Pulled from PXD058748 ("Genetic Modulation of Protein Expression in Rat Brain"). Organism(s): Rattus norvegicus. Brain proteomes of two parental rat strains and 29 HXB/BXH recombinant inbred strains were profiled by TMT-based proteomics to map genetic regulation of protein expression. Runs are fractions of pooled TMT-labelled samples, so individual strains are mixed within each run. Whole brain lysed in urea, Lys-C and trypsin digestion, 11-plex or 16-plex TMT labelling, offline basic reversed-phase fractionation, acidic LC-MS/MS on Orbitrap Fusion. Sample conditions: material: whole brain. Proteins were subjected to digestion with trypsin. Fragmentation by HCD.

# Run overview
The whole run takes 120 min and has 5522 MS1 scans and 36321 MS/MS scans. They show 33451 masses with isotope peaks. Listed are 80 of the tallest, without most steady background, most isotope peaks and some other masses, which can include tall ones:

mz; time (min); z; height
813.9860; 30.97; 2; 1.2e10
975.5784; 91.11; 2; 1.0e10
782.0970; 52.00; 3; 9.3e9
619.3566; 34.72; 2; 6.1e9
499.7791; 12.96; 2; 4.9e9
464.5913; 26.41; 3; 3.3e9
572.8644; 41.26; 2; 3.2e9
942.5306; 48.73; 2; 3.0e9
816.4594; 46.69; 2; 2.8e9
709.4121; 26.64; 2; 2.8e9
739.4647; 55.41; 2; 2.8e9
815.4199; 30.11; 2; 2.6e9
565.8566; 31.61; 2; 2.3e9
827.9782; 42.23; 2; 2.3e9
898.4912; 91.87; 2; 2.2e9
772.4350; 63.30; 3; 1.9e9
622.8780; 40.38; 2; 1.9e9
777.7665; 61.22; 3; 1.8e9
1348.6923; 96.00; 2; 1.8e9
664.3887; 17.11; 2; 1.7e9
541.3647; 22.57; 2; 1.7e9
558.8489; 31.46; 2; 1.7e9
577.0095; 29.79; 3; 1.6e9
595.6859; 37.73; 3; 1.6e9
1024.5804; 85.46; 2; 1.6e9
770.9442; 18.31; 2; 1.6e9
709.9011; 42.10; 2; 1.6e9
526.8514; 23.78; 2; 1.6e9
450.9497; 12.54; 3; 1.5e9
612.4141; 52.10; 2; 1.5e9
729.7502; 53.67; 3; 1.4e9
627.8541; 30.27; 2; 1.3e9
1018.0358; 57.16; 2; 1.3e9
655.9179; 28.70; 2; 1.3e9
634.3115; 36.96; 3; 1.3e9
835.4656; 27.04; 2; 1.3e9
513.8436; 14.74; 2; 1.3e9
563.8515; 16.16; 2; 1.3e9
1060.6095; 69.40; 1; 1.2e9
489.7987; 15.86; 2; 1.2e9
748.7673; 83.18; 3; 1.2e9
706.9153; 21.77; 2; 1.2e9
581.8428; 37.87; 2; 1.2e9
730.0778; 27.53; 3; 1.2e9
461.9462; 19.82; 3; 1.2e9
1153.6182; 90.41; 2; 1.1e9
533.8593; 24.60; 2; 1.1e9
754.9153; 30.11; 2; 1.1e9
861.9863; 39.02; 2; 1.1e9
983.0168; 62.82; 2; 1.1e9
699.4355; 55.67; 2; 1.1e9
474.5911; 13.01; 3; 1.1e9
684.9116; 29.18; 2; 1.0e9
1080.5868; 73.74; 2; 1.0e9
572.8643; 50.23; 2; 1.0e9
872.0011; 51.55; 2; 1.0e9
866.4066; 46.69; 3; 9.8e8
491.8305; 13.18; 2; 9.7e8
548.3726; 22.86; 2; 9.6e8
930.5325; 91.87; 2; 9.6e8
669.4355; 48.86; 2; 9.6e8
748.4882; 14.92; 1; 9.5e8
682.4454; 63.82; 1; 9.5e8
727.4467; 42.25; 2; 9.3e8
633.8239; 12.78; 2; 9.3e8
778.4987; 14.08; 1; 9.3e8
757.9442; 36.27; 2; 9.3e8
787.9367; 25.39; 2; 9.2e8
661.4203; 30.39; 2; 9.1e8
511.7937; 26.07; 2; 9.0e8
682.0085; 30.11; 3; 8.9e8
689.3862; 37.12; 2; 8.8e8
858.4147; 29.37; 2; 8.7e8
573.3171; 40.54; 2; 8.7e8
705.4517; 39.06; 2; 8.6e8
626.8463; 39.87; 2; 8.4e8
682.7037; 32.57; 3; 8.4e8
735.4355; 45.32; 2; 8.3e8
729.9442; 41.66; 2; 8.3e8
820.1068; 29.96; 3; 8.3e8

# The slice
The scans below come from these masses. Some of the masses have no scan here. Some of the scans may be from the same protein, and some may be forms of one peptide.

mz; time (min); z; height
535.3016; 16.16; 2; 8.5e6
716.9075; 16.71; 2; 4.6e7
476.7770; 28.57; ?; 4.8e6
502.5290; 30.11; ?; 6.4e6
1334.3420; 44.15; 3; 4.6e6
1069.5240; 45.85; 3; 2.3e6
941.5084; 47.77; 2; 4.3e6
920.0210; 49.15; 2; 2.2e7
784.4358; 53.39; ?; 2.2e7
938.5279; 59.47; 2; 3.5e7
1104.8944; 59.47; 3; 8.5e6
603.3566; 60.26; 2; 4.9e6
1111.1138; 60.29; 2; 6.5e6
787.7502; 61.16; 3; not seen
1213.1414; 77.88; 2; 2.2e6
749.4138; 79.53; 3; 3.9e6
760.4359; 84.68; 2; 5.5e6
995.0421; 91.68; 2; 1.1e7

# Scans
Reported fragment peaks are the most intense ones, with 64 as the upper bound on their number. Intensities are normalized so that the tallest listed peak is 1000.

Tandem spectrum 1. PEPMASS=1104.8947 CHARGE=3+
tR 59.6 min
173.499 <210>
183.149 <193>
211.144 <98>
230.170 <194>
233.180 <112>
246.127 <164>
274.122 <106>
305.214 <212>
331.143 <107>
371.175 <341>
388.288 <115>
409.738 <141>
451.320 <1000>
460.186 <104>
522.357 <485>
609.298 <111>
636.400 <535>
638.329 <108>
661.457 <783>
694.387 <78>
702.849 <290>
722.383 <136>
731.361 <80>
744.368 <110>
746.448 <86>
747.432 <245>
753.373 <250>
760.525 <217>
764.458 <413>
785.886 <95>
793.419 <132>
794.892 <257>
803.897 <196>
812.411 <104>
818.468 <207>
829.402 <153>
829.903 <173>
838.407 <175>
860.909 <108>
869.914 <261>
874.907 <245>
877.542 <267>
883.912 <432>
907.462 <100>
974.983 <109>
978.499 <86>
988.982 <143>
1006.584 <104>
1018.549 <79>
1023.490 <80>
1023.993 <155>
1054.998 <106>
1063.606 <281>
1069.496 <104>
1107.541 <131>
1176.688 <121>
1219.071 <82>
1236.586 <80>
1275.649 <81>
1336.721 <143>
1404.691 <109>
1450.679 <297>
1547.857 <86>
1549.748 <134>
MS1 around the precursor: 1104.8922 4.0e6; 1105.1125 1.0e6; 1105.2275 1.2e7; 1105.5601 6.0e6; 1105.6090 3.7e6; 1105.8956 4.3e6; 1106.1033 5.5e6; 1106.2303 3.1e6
Rank 1: [+304.2071]-LREDAEEQETTC[+57.0215]PIC[+57.0215]LGEIQNAK[+304.2071] - very high, 99%
Source protein: E3 ubiquitin-protein ligase (Dtx3, A0A0G2JYQ5)
What each peak is: {"int PI-CO": 183.149, "int PI": 211.144, "int IC[+57.0215]-CO": 246.127, "int IC[+57.0215]": 274.122, "whole tag": 305.214, "int C[+57.0215]LG": 331.143, "int C[+57.0215]PI": 371.175, "b4^2": 409.738, "y1": 451.320, "int TTC[+57.0215]P": 460.186, "y2": 522.357, "y3": 636.400, "b8^2": 638.329, "b9^2": 702.849, "b10-H2O^2": 744.368, "y4-H2O": 746.448, "y4-NH3": 747.432, "b10^2": 753.373, "y4": 764.458, "b11-H2O^2": 794.892, "b11^2": 803.897, "b4": 818.468, "b12-H2O^2": 874.907, "y5": 877.542, "b12^2": 883.912, "b14^2": 988.982, "y6": 1006.584, "b6": 1018.549, "y7": 1063.606, "y8": 1176.688, "b8": 1275.649, "y9": 1336.721, "b9": 1404.691}

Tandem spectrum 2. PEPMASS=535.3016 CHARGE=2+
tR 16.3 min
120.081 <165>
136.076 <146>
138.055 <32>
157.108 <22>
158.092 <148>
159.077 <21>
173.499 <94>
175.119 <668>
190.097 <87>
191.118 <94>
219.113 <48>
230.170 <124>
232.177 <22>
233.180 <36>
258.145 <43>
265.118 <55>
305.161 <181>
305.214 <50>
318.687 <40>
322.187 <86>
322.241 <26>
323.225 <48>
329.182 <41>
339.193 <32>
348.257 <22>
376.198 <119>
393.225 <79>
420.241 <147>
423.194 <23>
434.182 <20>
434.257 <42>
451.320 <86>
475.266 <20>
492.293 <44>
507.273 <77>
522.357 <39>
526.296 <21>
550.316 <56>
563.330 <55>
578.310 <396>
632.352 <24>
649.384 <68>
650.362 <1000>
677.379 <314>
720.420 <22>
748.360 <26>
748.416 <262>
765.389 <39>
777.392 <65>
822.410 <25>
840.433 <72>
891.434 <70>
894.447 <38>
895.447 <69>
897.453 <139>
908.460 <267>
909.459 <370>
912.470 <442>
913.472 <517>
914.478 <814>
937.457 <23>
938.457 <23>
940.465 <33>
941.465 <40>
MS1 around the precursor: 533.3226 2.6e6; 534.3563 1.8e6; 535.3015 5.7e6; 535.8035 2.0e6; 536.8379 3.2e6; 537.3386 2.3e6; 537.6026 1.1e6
Rank 1: [+304.2071]-DSAVAFR - very high, 99%
Source protein: XK-related protein 7 (Xkr7, Q5GH56)
What each peak is: {"imm(F)": 120.081, "y1-H2O": 157.108, "y1-NH3": 158.092, "int SA": 159.077, "y1": 175.119, "int AF-CO": 191.118, "int AF": 219.113, "int SAV": 258.145, "y2-NH3": 305.161, "whole tag": 305.214, "y2": 322.187, "int SAVA": 329.182, "y3-NH3": 376.198, "y3": 393.225, "b1": 420.241, "y4-NH3": 475.266, "y4": 492.293, "b2": 507.273, "precursor-H2O^2": 526.296, "a3": 550.316, "y5": 563.330, "b3": 578.310, "y6-H2O": 632.352, "a4": 649.384, "y6": 650.362, "b4": 677.379, "a5": 720.420, "b5": 748.416}

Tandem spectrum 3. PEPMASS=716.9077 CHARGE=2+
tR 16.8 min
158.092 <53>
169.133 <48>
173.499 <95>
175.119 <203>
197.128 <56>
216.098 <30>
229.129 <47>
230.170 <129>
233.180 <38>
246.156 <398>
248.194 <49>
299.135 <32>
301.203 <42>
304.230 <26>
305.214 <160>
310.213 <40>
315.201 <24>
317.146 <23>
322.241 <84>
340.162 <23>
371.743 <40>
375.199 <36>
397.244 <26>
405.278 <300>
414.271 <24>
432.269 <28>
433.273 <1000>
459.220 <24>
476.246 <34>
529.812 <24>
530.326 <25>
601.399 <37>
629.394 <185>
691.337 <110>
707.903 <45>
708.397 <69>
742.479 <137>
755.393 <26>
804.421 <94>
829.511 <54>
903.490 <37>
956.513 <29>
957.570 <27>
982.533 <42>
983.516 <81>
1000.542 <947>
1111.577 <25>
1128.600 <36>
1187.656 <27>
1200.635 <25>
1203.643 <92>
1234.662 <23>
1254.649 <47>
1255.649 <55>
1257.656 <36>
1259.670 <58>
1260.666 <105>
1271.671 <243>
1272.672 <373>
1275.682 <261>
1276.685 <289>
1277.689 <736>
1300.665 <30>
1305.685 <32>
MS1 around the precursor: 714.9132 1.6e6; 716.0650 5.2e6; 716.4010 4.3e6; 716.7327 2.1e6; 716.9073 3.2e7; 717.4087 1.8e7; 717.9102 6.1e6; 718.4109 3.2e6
Rank 1: [+304.2071]-QPVLSQTEAR - very high, 99%
Source protein: Proteasome subunit beta type-4 (Psmb4, G3V8U9)
What each peak is: {"y1-NH3": 158.092, "int PV-CO": 169.133, "y1": 175.119, "int PV": 197.128, "int SQ": 216.098, "y2-NH3": 229.129, "y2": 246.156, "int SQT-H2O": 299.135, "whole tag": 305.214, "int PVL": 310.213, "int SQT": 317.146, "y3": 375.199, "int PVLS": 397.244, "a1": 405.278, "b1": 433.273, "y4-NH3": 459.220, "y4": 476.246, "b2": 530.326, "a3": 601.399, "b3": 629.394, "y6": 691.337, "precursor-H2O^2": 707.903, "precursor-NH3^2": 708.397, "b4": 742.479, "y7": 804.421, "b5": 829.511, "y8": 903.490, "b6": 957.570, "y9-H2O": 982.533, "y9-NH3": 983.516, "y9": 1000.542, "b8": 1187.656}

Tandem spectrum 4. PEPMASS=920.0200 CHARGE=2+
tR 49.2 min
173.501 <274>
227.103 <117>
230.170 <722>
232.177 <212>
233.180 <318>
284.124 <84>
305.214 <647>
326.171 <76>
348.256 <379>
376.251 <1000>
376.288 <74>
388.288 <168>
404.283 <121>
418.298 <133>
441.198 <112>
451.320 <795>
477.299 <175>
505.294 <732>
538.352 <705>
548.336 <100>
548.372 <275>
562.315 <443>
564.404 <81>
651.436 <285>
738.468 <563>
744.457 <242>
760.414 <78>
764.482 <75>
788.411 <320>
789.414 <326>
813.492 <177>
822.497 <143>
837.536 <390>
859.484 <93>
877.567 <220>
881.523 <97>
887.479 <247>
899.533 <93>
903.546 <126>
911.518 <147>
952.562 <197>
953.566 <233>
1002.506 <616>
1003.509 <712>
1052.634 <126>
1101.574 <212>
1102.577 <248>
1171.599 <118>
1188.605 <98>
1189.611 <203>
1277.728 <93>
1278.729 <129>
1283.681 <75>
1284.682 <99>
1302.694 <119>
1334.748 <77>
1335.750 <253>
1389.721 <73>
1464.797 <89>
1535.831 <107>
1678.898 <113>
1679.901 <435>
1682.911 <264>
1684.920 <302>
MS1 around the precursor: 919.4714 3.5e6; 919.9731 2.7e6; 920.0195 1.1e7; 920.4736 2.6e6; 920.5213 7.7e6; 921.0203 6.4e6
Rank 1: [+304.2071]-AEGPEVDVSLSK[+304.2071] - very high, 99%
Source protein: AHNAK nucleoprotein (Ahnak, A0ABK0LFP9)
What each peak is: {"int PE": 227.103, "int EGP": 284.124, "whole tag": 305.214, "int PEV": 326.171, "a1": 348.256, "b1": 376.251, "int PEVD": 441.198, "y1": 451.320, "a2": 477.299, "b2": 505.294, "y2": 538.352, "b3": 562.315, "y3": 651.436, "y4": 738.468, "a5": 760.414, "b5": 788.411, "b5 M+1": 789.414, "y5": 837.536, "a6": 859.484, "b6": 887.479, "y6": 952.562, "y6 M+1": 953.566, "b7": 1002.506, "b7 M+1": 1003.509, "b8": 1101.574, "b8 M+1": 1102.577, "b9": 1188.605, "y9": 1277.728, "y9 M+1": 1278.729, "b10-H2O": 1283.681, "b10-H2O M+1": 1284.682, "y10": 1334.748}

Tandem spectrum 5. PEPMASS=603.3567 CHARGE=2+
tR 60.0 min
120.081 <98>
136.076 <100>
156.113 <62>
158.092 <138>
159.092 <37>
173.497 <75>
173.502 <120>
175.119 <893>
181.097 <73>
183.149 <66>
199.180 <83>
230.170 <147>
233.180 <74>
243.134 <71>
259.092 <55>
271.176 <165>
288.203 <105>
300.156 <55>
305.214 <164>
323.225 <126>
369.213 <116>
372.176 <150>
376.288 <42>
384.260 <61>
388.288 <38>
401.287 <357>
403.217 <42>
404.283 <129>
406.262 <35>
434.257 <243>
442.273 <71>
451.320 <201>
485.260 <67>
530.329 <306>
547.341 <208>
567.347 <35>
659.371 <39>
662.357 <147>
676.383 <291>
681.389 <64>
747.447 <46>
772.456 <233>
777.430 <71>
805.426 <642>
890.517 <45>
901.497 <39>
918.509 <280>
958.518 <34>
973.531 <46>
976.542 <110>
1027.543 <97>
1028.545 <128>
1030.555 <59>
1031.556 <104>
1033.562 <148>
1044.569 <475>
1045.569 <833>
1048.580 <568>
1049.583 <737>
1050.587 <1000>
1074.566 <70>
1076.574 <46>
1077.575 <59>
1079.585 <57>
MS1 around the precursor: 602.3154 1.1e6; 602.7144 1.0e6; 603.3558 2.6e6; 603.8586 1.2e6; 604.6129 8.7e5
Rank 1: [+304.2071]-EIEELLR - high, 90%
Source protein: Glucocorticoid modulatory element-binding protein 1 (Gmeb1, Q9QUZ8)
What each peak is: {"y1-NH3": 158.092, "y1": 175.119, "y2-NH3": 271.176, "y2": 288.203, "whole tag": 305.214, "int IEE": 372.176, "y3-NH3": 384.260, "y3": 401.287, "a1": 406.262, "b1": 434.257, "int IEEL": 485.260, "y4": 530.329, "b2": 547.341, "y5": 659.371, "b3": 676.383, "y6": 772.456, "a4": 777.430, "b4": 805.426, "a5": 890.517, "b5": 918.509}

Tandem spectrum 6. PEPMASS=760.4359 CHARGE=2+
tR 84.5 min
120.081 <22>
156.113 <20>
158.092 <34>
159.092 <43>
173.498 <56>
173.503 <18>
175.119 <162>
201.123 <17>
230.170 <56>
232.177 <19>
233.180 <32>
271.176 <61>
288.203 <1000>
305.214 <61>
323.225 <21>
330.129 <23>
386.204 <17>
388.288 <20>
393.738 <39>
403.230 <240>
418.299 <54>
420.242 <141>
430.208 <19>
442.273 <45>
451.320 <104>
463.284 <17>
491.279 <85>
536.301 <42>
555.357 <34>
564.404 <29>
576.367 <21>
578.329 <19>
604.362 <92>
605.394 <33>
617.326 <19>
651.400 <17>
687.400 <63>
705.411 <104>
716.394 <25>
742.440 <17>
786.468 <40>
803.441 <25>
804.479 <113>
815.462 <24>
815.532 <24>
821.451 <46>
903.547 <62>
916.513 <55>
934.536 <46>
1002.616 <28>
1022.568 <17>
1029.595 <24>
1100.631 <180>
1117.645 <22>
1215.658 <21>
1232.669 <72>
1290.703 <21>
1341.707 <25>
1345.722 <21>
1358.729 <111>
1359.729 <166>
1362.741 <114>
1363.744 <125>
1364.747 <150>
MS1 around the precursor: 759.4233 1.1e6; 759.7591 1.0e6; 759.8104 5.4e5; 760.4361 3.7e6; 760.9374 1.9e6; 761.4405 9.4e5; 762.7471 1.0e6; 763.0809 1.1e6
Rank 1: [+304.2071]-DALTVVVDDLR - very high, 99%
Source protein: Arf-GAP with coiled-coil, ANK repeat and PH domain-containing protein (Acap3, A0A8I6A5L6)
What each peak is: {"y1-NH3": 158.092, "y1": 175.119, "int TV": 201.123, "y2-NH3": 271.176, "y2": 288.203, "whole tag": 305.214, "int VDD": 330.129, "y3-NH3": 386.204, "y3": 403.230, "b1": 420.242, "a2": 463.284, "b2": 491.279, "a3": 576.367, "b3": 604.362, "y5": 617.326, "b4-H2O": 687.400, "b4": 705.411, "y6": 716.394, "b5-H2O": 786.468, "b5": 804.479, "y7": 815.462, "b6": 903.547, "y8": 916.513, "b7": 1002.616, "y9": 1029.595, "y10": 1100.631, "b8": 1117.645, "b9": 1232.669}
Probably mixed in: [+304.2071]-LC[+57.0215]VGSLHWLEEAEK[+304.2071] (3+), giving y1 451.320, b2 578.329, y3 651.400, b5 821.451, b6 934.536, y6 1022.568

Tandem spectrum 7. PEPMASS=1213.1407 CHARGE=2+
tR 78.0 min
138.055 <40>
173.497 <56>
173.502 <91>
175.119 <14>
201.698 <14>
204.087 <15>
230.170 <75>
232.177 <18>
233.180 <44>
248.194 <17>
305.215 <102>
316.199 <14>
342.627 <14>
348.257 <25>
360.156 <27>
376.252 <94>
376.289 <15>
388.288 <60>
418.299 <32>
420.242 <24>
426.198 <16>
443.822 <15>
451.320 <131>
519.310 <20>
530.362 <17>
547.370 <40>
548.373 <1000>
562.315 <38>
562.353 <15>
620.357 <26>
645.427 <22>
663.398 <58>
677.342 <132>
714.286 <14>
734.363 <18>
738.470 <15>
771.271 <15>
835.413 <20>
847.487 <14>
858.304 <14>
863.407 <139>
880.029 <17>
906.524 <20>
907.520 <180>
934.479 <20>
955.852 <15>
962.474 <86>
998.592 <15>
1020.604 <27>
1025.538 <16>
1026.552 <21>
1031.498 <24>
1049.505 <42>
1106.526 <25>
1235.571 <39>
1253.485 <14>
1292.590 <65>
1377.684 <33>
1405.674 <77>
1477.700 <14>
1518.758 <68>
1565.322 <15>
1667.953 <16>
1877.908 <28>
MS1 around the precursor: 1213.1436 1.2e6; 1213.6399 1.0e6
Rank 1: [+304.2071]-AGEDGEVSGEGLLPFDPK[+304.2071] - very high, 99%
Source protein: Activating signal cointegrator 1 complex subunit 3 (Ascc3, F1LPQ2)
What each peak is: {"whole tag": 305.215, "a1": 348.257, "int PFD": 360.156, "b1": 376.252, "y1": 451.320, "y2-H2O": 530.362, "y2": 548.373, "b3": 562.315, "y3": 663.398, "b4": 677.342, "b5": 734.363, "a6": 835.413, "b6": 863.407, "y5": 907.520, "a7": 934.479, "b7": 962.474, "y6": 1020.604, "b8-H2O": 1031.498, "b8": 1049.505, "b9": 1106.526, "b10": 1235.571, "b11": 1292.590, "a12": 1377.684, "b12": 1405.674, "b13": 1518.758, "b16": 1877.908}

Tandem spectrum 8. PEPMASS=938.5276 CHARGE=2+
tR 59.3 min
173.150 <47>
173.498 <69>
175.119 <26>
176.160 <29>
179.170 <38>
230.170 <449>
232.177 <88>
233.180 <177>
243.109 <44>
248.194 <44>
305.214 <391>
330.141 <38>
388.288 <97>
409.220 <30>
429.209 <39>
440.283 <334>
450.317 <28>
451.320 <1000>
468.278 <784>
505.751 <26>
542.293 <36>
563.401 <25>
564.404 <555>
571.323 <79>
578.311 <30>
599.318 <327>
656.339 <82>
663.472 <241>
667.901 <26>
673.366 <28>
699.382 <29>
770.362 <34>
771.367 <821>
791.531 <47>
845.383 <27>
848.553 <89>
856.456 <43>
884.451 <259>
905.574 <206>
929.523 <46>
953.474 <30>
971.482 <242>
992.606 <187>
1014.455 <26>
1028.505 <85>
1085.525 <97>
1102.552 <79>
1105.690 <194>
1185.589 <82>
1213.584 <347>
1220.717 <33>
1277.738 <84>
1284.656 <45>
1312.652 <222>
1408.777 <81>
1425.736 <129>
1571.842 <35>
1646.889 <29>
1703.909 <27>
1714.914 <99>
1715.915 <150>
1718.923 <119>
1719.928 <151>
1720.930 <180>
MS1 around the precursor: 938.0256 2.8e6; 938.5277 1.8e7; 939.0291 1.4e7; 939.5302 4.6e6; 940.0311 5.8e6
Rank 1: [+304.2071]-YMGDLSGGQVLK[+304.2071] - very high, 99%
Source protein: Heme oxygenase 2 (Hmox2, P23711)
What each peak is: {"int GGQ": 243.109, "whole tag": 305.214, "int SGGQ": 330.141, "a1": 440.283, "y1": 451.320, "b1": 468.278, "y2": 564.404, "a2": 571.323, "b2": 599.318, "b3": 656.339, "y3": 663.472, "b4": 771.367, "y4": 791.531, "y5": 848.553, "a5": 856.456, "b5": 884.451, "y6": 905.574, "precursor-H2O^2": 929.523, "b6-H2O": 953.474, "b6": 971.482, "y7": 992.606, "b7": 1028.505, "b8": 1085.525, "y8": 1105.690, "a9": 1185.589, "b9": 1213.584, "y9": 1220.717, "y10": 1277.738, "a10": 1284.656, "b10": 1312.652, "y11": 1408.777, "b11": 1425.736}

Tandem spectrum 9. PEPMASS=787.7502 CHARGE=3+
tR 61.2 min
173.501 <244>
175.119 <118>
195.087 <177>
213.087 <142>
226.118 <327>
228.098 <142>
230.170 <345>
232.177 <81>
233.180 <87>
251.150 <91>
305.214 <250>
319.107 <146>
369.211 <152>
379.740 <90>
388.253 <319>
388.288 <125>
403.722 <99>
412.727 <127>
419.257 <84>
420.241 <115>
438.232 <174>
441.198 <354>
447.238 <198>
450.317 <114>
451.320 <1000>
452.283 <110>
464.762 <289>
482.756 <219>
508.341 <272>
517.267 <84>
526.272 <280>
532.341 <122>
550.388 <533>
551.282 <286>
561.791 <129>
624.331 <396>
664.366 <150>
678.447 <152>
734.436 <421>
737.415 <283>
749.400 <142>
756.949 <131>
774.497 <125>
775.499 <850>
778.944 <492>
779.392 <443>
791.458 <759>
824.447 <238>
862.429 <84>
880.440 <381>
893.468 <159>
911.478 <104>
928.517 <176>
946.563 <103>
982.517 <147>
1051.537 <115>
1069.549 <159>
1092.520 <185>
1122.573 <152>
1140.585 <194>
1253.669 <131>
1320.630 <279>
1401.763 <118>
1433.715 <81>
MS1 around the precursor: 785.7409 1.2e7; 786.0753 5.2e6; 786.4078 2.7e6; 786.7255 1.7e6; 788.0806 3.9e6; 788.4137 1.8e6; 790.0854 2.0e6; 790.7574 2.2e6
Rank 1: [+304.2071]-MDIDTPDIDIHGPEGK[+304.2071] - very high, 99%
Source protein: AHNAK nucleoprotein (Ahnak, A0ABK0LFP9)
What each peak is: {"whole tag": 305.214, "int PDID": 441.198, "y1": 451.320, "y6^2": 464.762, "y2": 508.341, "b2": 551.282, "b3": 664.366, "y4": 734.436, "b4": 779.392, "y5": 791.458, "b5-H2O": 862.429, "b5": 880.440, "y6": 928.517, "b7": 1092.520, "b9": 1320.630, "b10": 1433.715}

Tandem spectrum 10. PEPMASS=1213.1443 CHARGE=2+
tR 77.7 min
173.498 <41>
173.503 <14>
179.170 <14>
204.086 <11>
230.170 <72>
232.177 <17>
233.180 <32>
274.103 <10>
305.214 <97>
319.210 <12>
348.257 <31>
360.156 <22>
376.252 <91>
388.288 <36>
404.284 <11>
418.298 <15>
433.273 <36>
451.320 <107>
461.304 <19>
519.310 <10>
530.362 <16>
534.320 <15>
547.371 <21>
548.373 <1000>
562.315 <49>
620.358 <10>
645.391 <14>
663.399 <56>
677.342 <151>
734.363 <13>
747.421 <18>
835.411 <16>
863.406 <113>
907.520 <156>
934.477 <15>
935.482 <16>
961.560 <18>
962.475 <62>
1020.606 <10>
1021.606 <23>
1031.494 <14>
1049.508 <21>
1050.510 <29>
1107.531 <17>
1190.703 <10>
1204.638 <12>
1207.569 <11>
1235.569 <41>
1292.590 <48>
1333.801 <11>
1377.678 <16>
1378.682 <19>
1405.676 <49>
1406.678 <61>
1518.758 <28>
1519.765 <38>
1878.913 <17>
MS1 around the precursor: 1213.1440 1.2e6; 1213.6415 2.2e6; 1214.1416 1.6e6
Same precursor as scan 7 and at about the same time. Recurring here: scan 7's b11, b12, b13, y1, y2, y3, y5 and y6.
Rank 1: [+304.2071]-AGEDGEVSGEGLLPFDPK[+304.2071] - very high, 99%
Source protein: Activating signal cointegrator 1 complex subunit 3 (Ascc3, F1LPQ2)
What each peak is: {"int SGE": 274.103, "whole tag": 305.214, "a1": 348.257, "int PFD": 360.156, "b1": 376.252, "b2": 433.273, "y1": 451.320, "y2-H2O": 530.362, "a3": 534.320, "y2": 548.373, "b3": 562.315, "y3-H2O": 645.391, "y3": 663.399, "b4": 677.342, "b5": 734.363, "a6": 835.411, "b6": 863.406, "y5": 907.520, "a7": 934.477, "a7 M+1": 935.482, "b7": 962.475, "y6": 1020.606, "b8-H2O": 1031.494, "b8": 1049.508, "y8": 1190.703, "precursor-NH3^2": 1204.638, "a10": 1207.569, "b10": 1235.569, "b11": 1292.590, "a12": 1377.678, "a12 M+1": 1378.682, "b12": 1405.676, "b12 M+1": 1406.678, "b13": 1518.758, "b13 M+1": 1519.765}

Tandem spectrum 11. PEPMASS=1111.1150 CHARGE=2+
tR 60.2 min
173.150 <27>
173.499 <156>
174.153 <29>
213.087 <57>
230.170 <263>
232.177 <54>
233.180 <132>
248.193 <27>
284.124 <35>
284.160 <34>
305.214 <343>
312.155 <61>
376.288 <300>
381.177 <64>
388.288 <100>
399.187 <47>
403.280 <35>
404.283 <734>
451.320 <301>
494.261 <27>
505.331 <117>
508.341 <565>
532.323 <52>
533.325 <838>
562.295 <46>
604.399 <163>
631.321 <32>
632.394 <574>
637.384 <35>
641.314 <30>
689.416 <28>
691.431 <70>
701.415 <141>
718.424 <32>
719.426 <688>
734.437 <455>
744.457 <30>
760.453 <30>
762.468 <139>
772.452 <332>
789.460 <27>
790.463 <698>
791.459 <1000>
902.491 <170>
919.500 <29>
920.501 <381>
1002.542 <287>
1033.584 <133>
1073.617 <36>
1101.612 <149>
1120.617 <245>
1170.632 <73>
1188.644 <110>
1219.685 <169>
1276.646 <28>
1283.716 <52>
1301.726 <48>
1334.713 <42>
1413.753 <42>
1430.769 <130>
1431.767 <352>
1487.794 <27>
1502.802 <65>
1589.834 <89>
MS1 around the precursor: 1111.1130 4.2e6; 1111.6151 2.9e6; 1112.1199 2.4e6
Rank 1: [+304.2071]-VEVSAPDVSIEGPEGK[+304.2071] - very high, 99%
Source protein: AHNAK nucleoprotein (Ahnak, A0ABK0LFP9)
What each peak is: {"int PD": 213.087, "int APD": 284.124, "whole tag": 305.214, "int PDV": 312.155, "a1": 376.288, "int PDVS": 399.187, "b1": 404.283, "y1": 451.320, "a2": 505.331, "y2": 508.341, "b2": 533.325, "a3": 604.399, "b3": 632.394, "y3": 637.384, "int PDVSIE": 641.314, "a4": 691.431, "b4-H2O": 701.415, "b4": 719.426, "y4": 734.437, "a5": 762.468, "b5-H2O": 772.452, "b5": 790.463, "y5": 791.459, "y6-H2O": 902.491, "y6": 920.501, "b7": 1002.542, "y7": 1033.584, "a8": 1073.617, "b8": 1101.612, "y8": 1120.617, "b9-H2O": 1170.632, "b9": 1188.644, "y9": 1219.685, "b10-H2O": 1283.716, "b10": 1301.726, "y10": 1334.713, "y11-H2O": 1413.753, "b11": 1430.769, "y11": 1431.767, "b12": 1487.794, "y12": 1502.802, "y13": 1589.834}

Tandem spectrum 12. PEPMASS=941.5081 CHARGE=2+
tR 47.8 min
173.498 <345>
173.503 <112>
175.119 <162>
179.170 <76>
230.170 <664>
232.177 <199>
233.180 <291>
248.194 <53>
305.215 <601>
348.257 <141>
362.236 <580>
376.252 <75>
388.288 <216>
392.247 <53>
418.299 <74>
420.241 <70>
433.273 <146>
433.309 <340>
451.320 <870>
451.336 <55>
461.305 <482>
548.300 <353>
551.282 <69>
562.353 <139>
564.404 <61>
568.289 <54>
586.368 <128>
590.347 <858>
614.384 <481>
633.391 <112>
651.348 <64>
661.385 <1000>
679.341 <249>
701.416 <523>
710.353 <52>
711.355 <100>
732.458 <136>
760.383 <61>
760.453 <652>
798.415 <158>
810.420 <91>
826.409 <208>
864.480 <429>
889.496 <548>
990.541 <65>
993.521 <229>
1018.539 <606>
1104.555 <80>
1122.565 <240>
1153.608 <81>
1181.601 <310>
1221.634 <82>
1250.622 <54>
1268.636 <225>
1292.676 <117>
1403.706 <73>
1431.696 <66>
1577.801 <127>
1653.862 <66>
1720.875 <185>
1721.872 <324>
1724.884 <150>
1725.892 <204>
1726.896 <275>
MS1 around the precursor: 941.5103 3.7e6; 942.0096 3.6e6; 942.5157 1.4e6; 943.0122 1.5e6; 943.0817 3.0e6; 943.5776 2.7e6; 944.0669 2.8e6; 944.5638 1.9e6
Rank 1: [+304.2071]-GVEAVEEYSYK[+304.2071] - very high, 99%
Source protein: Mitogen-activated protein kinase kinase kinase 4 (Map3k4, A0A8I5ZUS1)
What each peak is: {"whole tag": 305.215, "b1": 362.236, "a2": 433.309, "y1": 451.320, "b2": 461.305, "a3": 562.353, "b3": 590.347, "y2": 614.384, "a4": 633.391, "b4": 661.385, "y3": 701.416, "y9^2": 711.355, "a5": 732.458, "b5": 760.453, "y4": 864.480, "b6": 889.496, "a7": 990.541, "y5": 993.521, "b7": 1018.539, "y6-H2O": 1104.555, "y6": 1122.565, "a8": 1153.608, "b8": 1181.601, "y7": 1221.634, "b9-H2O": 1250.622, "b9": 1268.636, "y8": 1292.676, "y9-H2O": 1403.706, "b10": 1431.696}

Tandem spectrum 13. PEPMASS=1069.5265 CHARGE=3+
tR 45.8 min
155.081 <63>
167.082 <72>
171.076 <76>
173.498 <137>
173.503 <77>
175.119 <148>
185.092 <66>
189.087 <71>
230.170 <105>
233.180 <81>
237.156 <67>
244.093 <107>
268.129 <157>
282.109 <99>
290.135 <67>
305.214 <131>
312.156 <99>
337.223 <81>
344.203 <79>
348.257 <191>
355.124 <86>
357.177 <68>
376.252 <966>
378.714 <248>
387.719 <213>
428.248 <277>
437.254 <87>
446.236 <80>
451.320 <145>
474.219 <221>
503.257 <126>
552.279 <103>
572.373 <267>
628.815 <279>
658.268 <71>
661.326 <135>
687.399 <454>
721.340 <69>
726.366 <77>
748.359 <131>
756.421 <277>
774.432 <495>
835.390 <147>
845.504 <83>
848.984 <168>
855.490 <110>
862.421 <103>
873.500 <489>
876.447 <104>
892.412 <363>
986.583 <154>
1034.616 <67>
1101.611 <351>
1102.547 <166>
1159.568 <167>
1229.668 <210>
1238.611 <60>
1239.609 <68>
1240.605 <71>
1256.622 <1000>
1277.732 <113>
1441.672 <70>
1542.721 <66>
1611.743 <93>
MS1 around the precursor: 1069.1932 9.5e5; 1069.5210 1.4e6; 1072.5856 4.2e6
Rank 1: [+304.2071]-APVDSVLDQPSTSM[+15.9949]SDPGPLGSSGTGPSSR - high, 90%
Source protein: Rab11 family-interacting protein 5 (Rab11fip5, A0A0G2K1W1)
What each peak is: {"int PG": 155.081, "int PS-H2O": 167.082, "int ST-H2O": 171.076, "y1": 175.119, "int PS": 185.092, "int ST": 189.087, "int DQ": 244.093, "whole tag": 305.214, "int PVD": 312.156, "a1": 348.257, "int LDQ": 357.177, "b1": 376.252, "y4": 446.236, "y5": 503.257, "b3": 572.373, "y14^2": 628.815, "y7": 661.326, "b4": 687.399, "y8": 748.359, "b5-H2O": 756.421, "b5": 774.432, "y9": 835.390, "a6": 845.504, "b6-H2O": 855.490, "b6": 873.500, "y10": 892.412, "b7": 986.583, "b8": 1101.611, "y12": 1102.547, "y13": 1159.568, "b9": 1229.668, "y14-H2O": 1238.611, "y14-H2O M+1": 1239.609, "y14-H2O M+2": 1240.605, "y14": 1256.622}

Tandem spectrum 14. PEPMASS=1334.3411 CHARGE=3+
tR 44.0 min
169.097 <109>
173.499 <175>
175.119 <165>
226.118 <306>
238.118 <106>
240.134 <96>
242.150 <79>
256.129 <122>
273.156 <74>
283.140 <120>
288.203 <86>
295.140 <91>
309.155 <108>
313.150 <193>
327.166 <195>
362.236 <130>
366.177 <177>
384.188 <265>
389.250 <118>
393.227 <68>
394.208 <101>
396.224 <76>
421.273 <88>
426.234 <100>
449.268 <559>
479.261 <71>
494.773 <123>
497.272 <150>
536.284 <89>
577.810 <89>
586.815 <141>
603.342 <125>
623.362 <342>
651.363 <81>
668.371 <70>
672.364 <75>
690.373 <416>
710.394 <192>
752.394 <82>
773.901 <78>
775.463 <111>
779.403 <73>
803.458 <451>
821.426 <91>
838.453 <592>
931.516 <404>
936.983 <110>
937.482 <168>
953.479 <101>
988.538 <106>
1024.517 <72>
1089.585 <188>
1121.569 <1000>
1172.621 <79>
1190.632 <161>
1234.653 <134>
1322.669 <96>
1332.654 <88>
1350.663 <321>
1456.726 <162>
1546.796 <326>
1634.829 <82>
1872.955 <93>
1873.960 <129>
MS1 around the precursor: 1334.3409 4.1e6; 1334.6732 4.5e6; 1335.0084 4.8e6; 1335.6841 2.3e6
Rank 1: [+304.2071]-GSPGSIQGTTC[+57.0215]PGTQLGPQPAASPSQLPADQSPHTLR - very high, 99%
Source protein: Rho GTPase-activating protein 44 (Arhgap44, F1LQX4)
What each peak is: {"int PA": 169.097, "y1": 175.119, "int PQ": 226.118, "int PGT-H2O": 238.118, "int PAA": 240.134, "int IQ": 242.150, "int PGT": 256.129, "int GPQ": 283.140, "y2": 288.203, "int PSQ-H2O": 295.140, "int PSQ": 313.150, "int PAAS": 327.166, "b1": 362.236, "int PGTQ": 384.188, "y3": 389.250, "int PQPA": 394.208, "int QLGP": 396.224, "a2": 421.273, "int PSQL": 426.234, "b2": 449.268, "int PGTQL": 497.272, "b4": 603.342, "y5": 623.362, "b5-H2O": 672.364, "b5": 690.373, "y6": 710.394, "y14^2": 773.901, "a6": 775.463, "b6": 803.458, "y7-NH3": 821.426, "y7": 838.453, "b7": 931.516, "y18^2": 936.983, "y18^2 M+1": 937.482, "y8": 953.479, "b8": 988.538, "y9": 1024.517, "b9": 1089.585, "y10": 1121.569, "b10-H2O": 1172.621, "b10": 1190.632, "y11": 1234.653, "a11": 1322.669, "b11-H2O": 1332.654, "b11": 1350.663, "y28^2": 1456.726, "y14": 1546.796, "y18": 1872.955, "y18 M+1": 1873.960}

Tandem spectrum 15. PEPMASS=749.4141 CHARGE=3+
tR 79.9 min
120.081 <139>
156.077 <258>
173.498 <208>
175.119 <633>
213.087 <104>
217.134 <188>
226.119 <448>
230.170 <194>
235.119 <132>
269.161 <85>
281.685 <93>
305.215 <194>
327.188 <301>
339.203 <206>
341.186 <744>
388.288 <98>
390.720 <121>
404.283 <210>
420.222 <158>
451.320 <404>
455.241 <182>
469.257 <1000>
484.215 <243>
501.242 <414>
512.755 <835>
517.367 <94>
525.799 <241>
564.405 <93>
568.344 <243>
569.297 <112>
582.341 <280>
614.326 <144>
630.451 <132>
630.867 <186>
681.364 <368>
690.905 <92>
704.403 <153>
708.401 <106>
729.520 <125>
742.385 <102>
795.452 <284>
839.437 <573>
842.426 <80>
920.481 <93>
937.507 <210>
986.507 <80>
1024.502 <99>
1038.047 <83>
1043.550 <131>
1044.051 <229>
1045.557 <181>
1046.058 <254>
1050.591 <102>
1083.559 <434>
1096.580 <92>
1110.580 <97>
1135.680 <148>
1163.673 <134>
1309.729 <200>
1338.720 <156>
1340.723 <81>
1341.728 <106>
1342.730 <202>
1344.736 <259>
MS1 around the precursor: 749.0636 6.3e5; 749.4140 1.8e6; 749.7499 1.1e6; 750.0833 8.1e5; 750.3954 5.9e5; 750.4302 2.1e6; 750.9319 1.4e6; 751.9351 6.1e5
Rank 1: [+304.2071]-TRYPDLLPFPQIPNDR - very high, 99%
Source protein: Sacsin (Sacs, D4A1D3)
What each peak is: {"imm(F)": 120.081, "y1": 175.119, "b2^2": 281.685, "whole tag": 305.215, "int PQI": 339.203, "y7^2": 420.222, "b5^2": 469.257, "y4-NH3": 484.215, "y4": 501.242, "b6^2": 525.799, "b7^2": 582.341, "y5": 614.326, "b8^2": 630.867, "b9^2": 704.403, "b3-NH3": 708.401, "y6": 742.385, "y7": 839.437, "b5-NH3": 920.481, "b5": 937.507, "y8": 986.507, "b6": 1050.591, "y9": 1083.559, "a7": 1135.680, "b7": 1163.673, "y11": 1309.729}

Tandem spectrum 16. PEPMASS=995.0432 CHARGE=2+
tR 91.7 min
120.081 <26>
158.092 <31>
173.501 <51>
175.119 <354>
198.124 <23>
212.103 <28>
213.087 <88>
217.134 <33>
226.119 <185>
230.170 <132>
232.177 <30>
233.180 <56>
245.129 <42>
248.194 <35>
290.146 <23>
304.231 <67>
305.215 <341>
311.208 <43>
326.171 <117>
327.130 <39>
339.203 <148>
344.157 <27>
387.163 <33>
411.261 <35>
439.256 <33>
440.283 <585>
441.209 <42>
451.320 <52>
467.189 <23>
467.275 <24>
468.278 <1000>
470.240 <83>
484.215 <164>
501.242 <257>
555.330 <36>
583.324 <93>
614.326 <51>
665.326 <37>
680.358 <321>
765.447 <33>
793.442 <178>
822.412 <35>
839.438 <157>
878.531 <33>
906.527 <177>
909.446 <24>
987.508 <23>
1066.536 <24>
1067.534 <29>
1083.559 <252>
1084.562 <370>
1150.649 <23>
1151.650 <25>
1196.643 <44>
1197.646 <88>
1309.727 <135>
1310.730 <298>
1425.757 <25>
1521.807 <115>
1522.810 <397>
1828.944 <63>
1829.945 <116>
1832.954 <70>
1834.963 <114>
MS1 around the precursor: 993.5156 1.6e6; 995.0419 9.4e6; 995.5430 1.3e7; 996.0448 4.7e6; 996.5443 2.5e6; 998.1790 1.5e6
Against scan 15, this peptide measures about 257.15 Da lighter. Recurring here: scan 15's y1, y4, y5, y7, y9 and y11. Moved by the same mass: that scan's b5 to 680.358 (b3 here), b6 to 793.442 (b4 here), b7 to 906.527 (b5 here).
Rank 1: [+304.2071]-YPDLLPFPQIPNDR - very high, 99%
Source protein: Sacsin (Sacs, D4A1D3)
What each peak is: {"imm(F)": 120.081, "y1-NH3": 158.092, "y1": 175.119, "int PQ-CO": 198.124, "int PN": 212.103, "int PD": 213.087, "int PF-CO": 217.134, "int PQ": 226.119, "int PF": 245.129, "y2": 290.146, "whole tag": 305.215, "int PDL": 326.171, "int PND": 327.130, "int PQI": 339.203, "y3-NH3": 387.163, "int PDLL": 439.256, "a1": 440.283, "b1": 468.278, "int PFPQ": 470.240, "y4-NH3": 484.215, "y4": 501.242, "int PFPQI": 583.324, "y5": 614.326, "int PQIPND": 665.326, "b3": 680.358, "a4": 765.447, "b4": 793.442, "y7-NH3": 822.412, "y7": 839.438, "a5": 878.531, "b5": 906.527, "y9-NH3": 1066.536, "y9-NH3 M+1": 1067.534, "y9": 1083.559, "b7": 1150.649, "b7 M+1": 1151.650, "y10": 1196.643, "y11": 1309.727, "y13": 1521.807}

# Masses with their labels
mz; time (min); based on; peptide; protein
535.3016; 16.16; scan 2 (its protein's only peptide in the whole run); [+304.2071]-DSAVAFR; Xkr7 (rests on one peptide)
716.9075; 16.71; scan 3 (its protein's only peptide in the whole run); [+304.2071]-QPVLSQTEAR; Psmb4 (rests on one peptide)
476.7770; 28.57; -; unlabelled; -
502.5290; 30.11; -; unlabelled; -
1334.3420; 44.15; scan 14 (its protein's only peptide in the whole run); [+304.2071]-GSPGSIQGTTC[+57.0215]PGTQLGPQPAASPSQLPADQSPHTLR; Arhgap44 (rests on one peptide)
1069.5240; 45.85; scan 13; [+304.2071]-APVDSVLDQPSTSM[+15.9949]SDPGPLGSSGTGPSSR; Rab11fip5
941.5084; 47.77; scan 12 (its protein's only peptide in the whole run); [+304.2071]-GVEAVEEYSYK[+304.2071]; Map3k4 (rests on one peptide)
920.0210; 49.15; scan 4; [+304.2071]-AEGPEVDVSLSK[+304.2071]; Ahnak
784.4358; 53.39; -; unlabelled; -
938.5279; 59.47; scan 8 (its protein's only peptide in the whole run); [+304.2071]-YMGDLSGGQVLK[+304.2071]; Hmox2 (rests on one peptide)
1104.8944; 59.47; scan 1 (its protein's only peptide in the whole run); [+304.2071]-LREDAEEQETTC[+57.0215]PIC[+57.0215]LGEIQNAK[+304.2071]; Dtx3 (rests on one peptide)
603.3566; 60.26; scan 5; [+304.2071]-EIEELLR; Gmeb1
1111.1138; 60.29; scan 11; [+304.2071]-VEVSAPDVSIEGPEGK[+304.2071]; Ahnak
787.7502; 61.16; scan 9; [+304.2071]-MDIDTPDIDIHGPEGK[+304.2071]; Ahnak
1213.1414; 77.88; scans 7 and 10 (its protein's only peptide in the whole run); [+304.2071]-AGEDGEVSGEGLLPFDPK[+304.2071]; Ascc3 (rests on one peptide)
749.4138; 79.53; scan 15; [+304.2071]-TRYPDLLPFPQIPNDR; Sacs
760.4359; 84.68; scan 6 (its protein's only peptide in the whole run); [+304.2071]-DALTVVVDDLR; Acap3 (rests on one peptide)
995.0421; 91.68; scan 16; [+304.2071]-YPDLLPFPQIPNDR; Sacs

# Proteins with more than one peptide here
- Scans 4, 9 and 11: 3 peptides of AHNAK nucleoprotein (Ahnak, A0ABK0LFP9). These scans cover residues 815-830, 1292-1303 and 4288-4303 of its 5678 residues.
- Scans 15 and 16: 2 peptides of Sacsin (Sacs, D4A1D3). These scans cover residues 4547-4562 of its 4590 residues.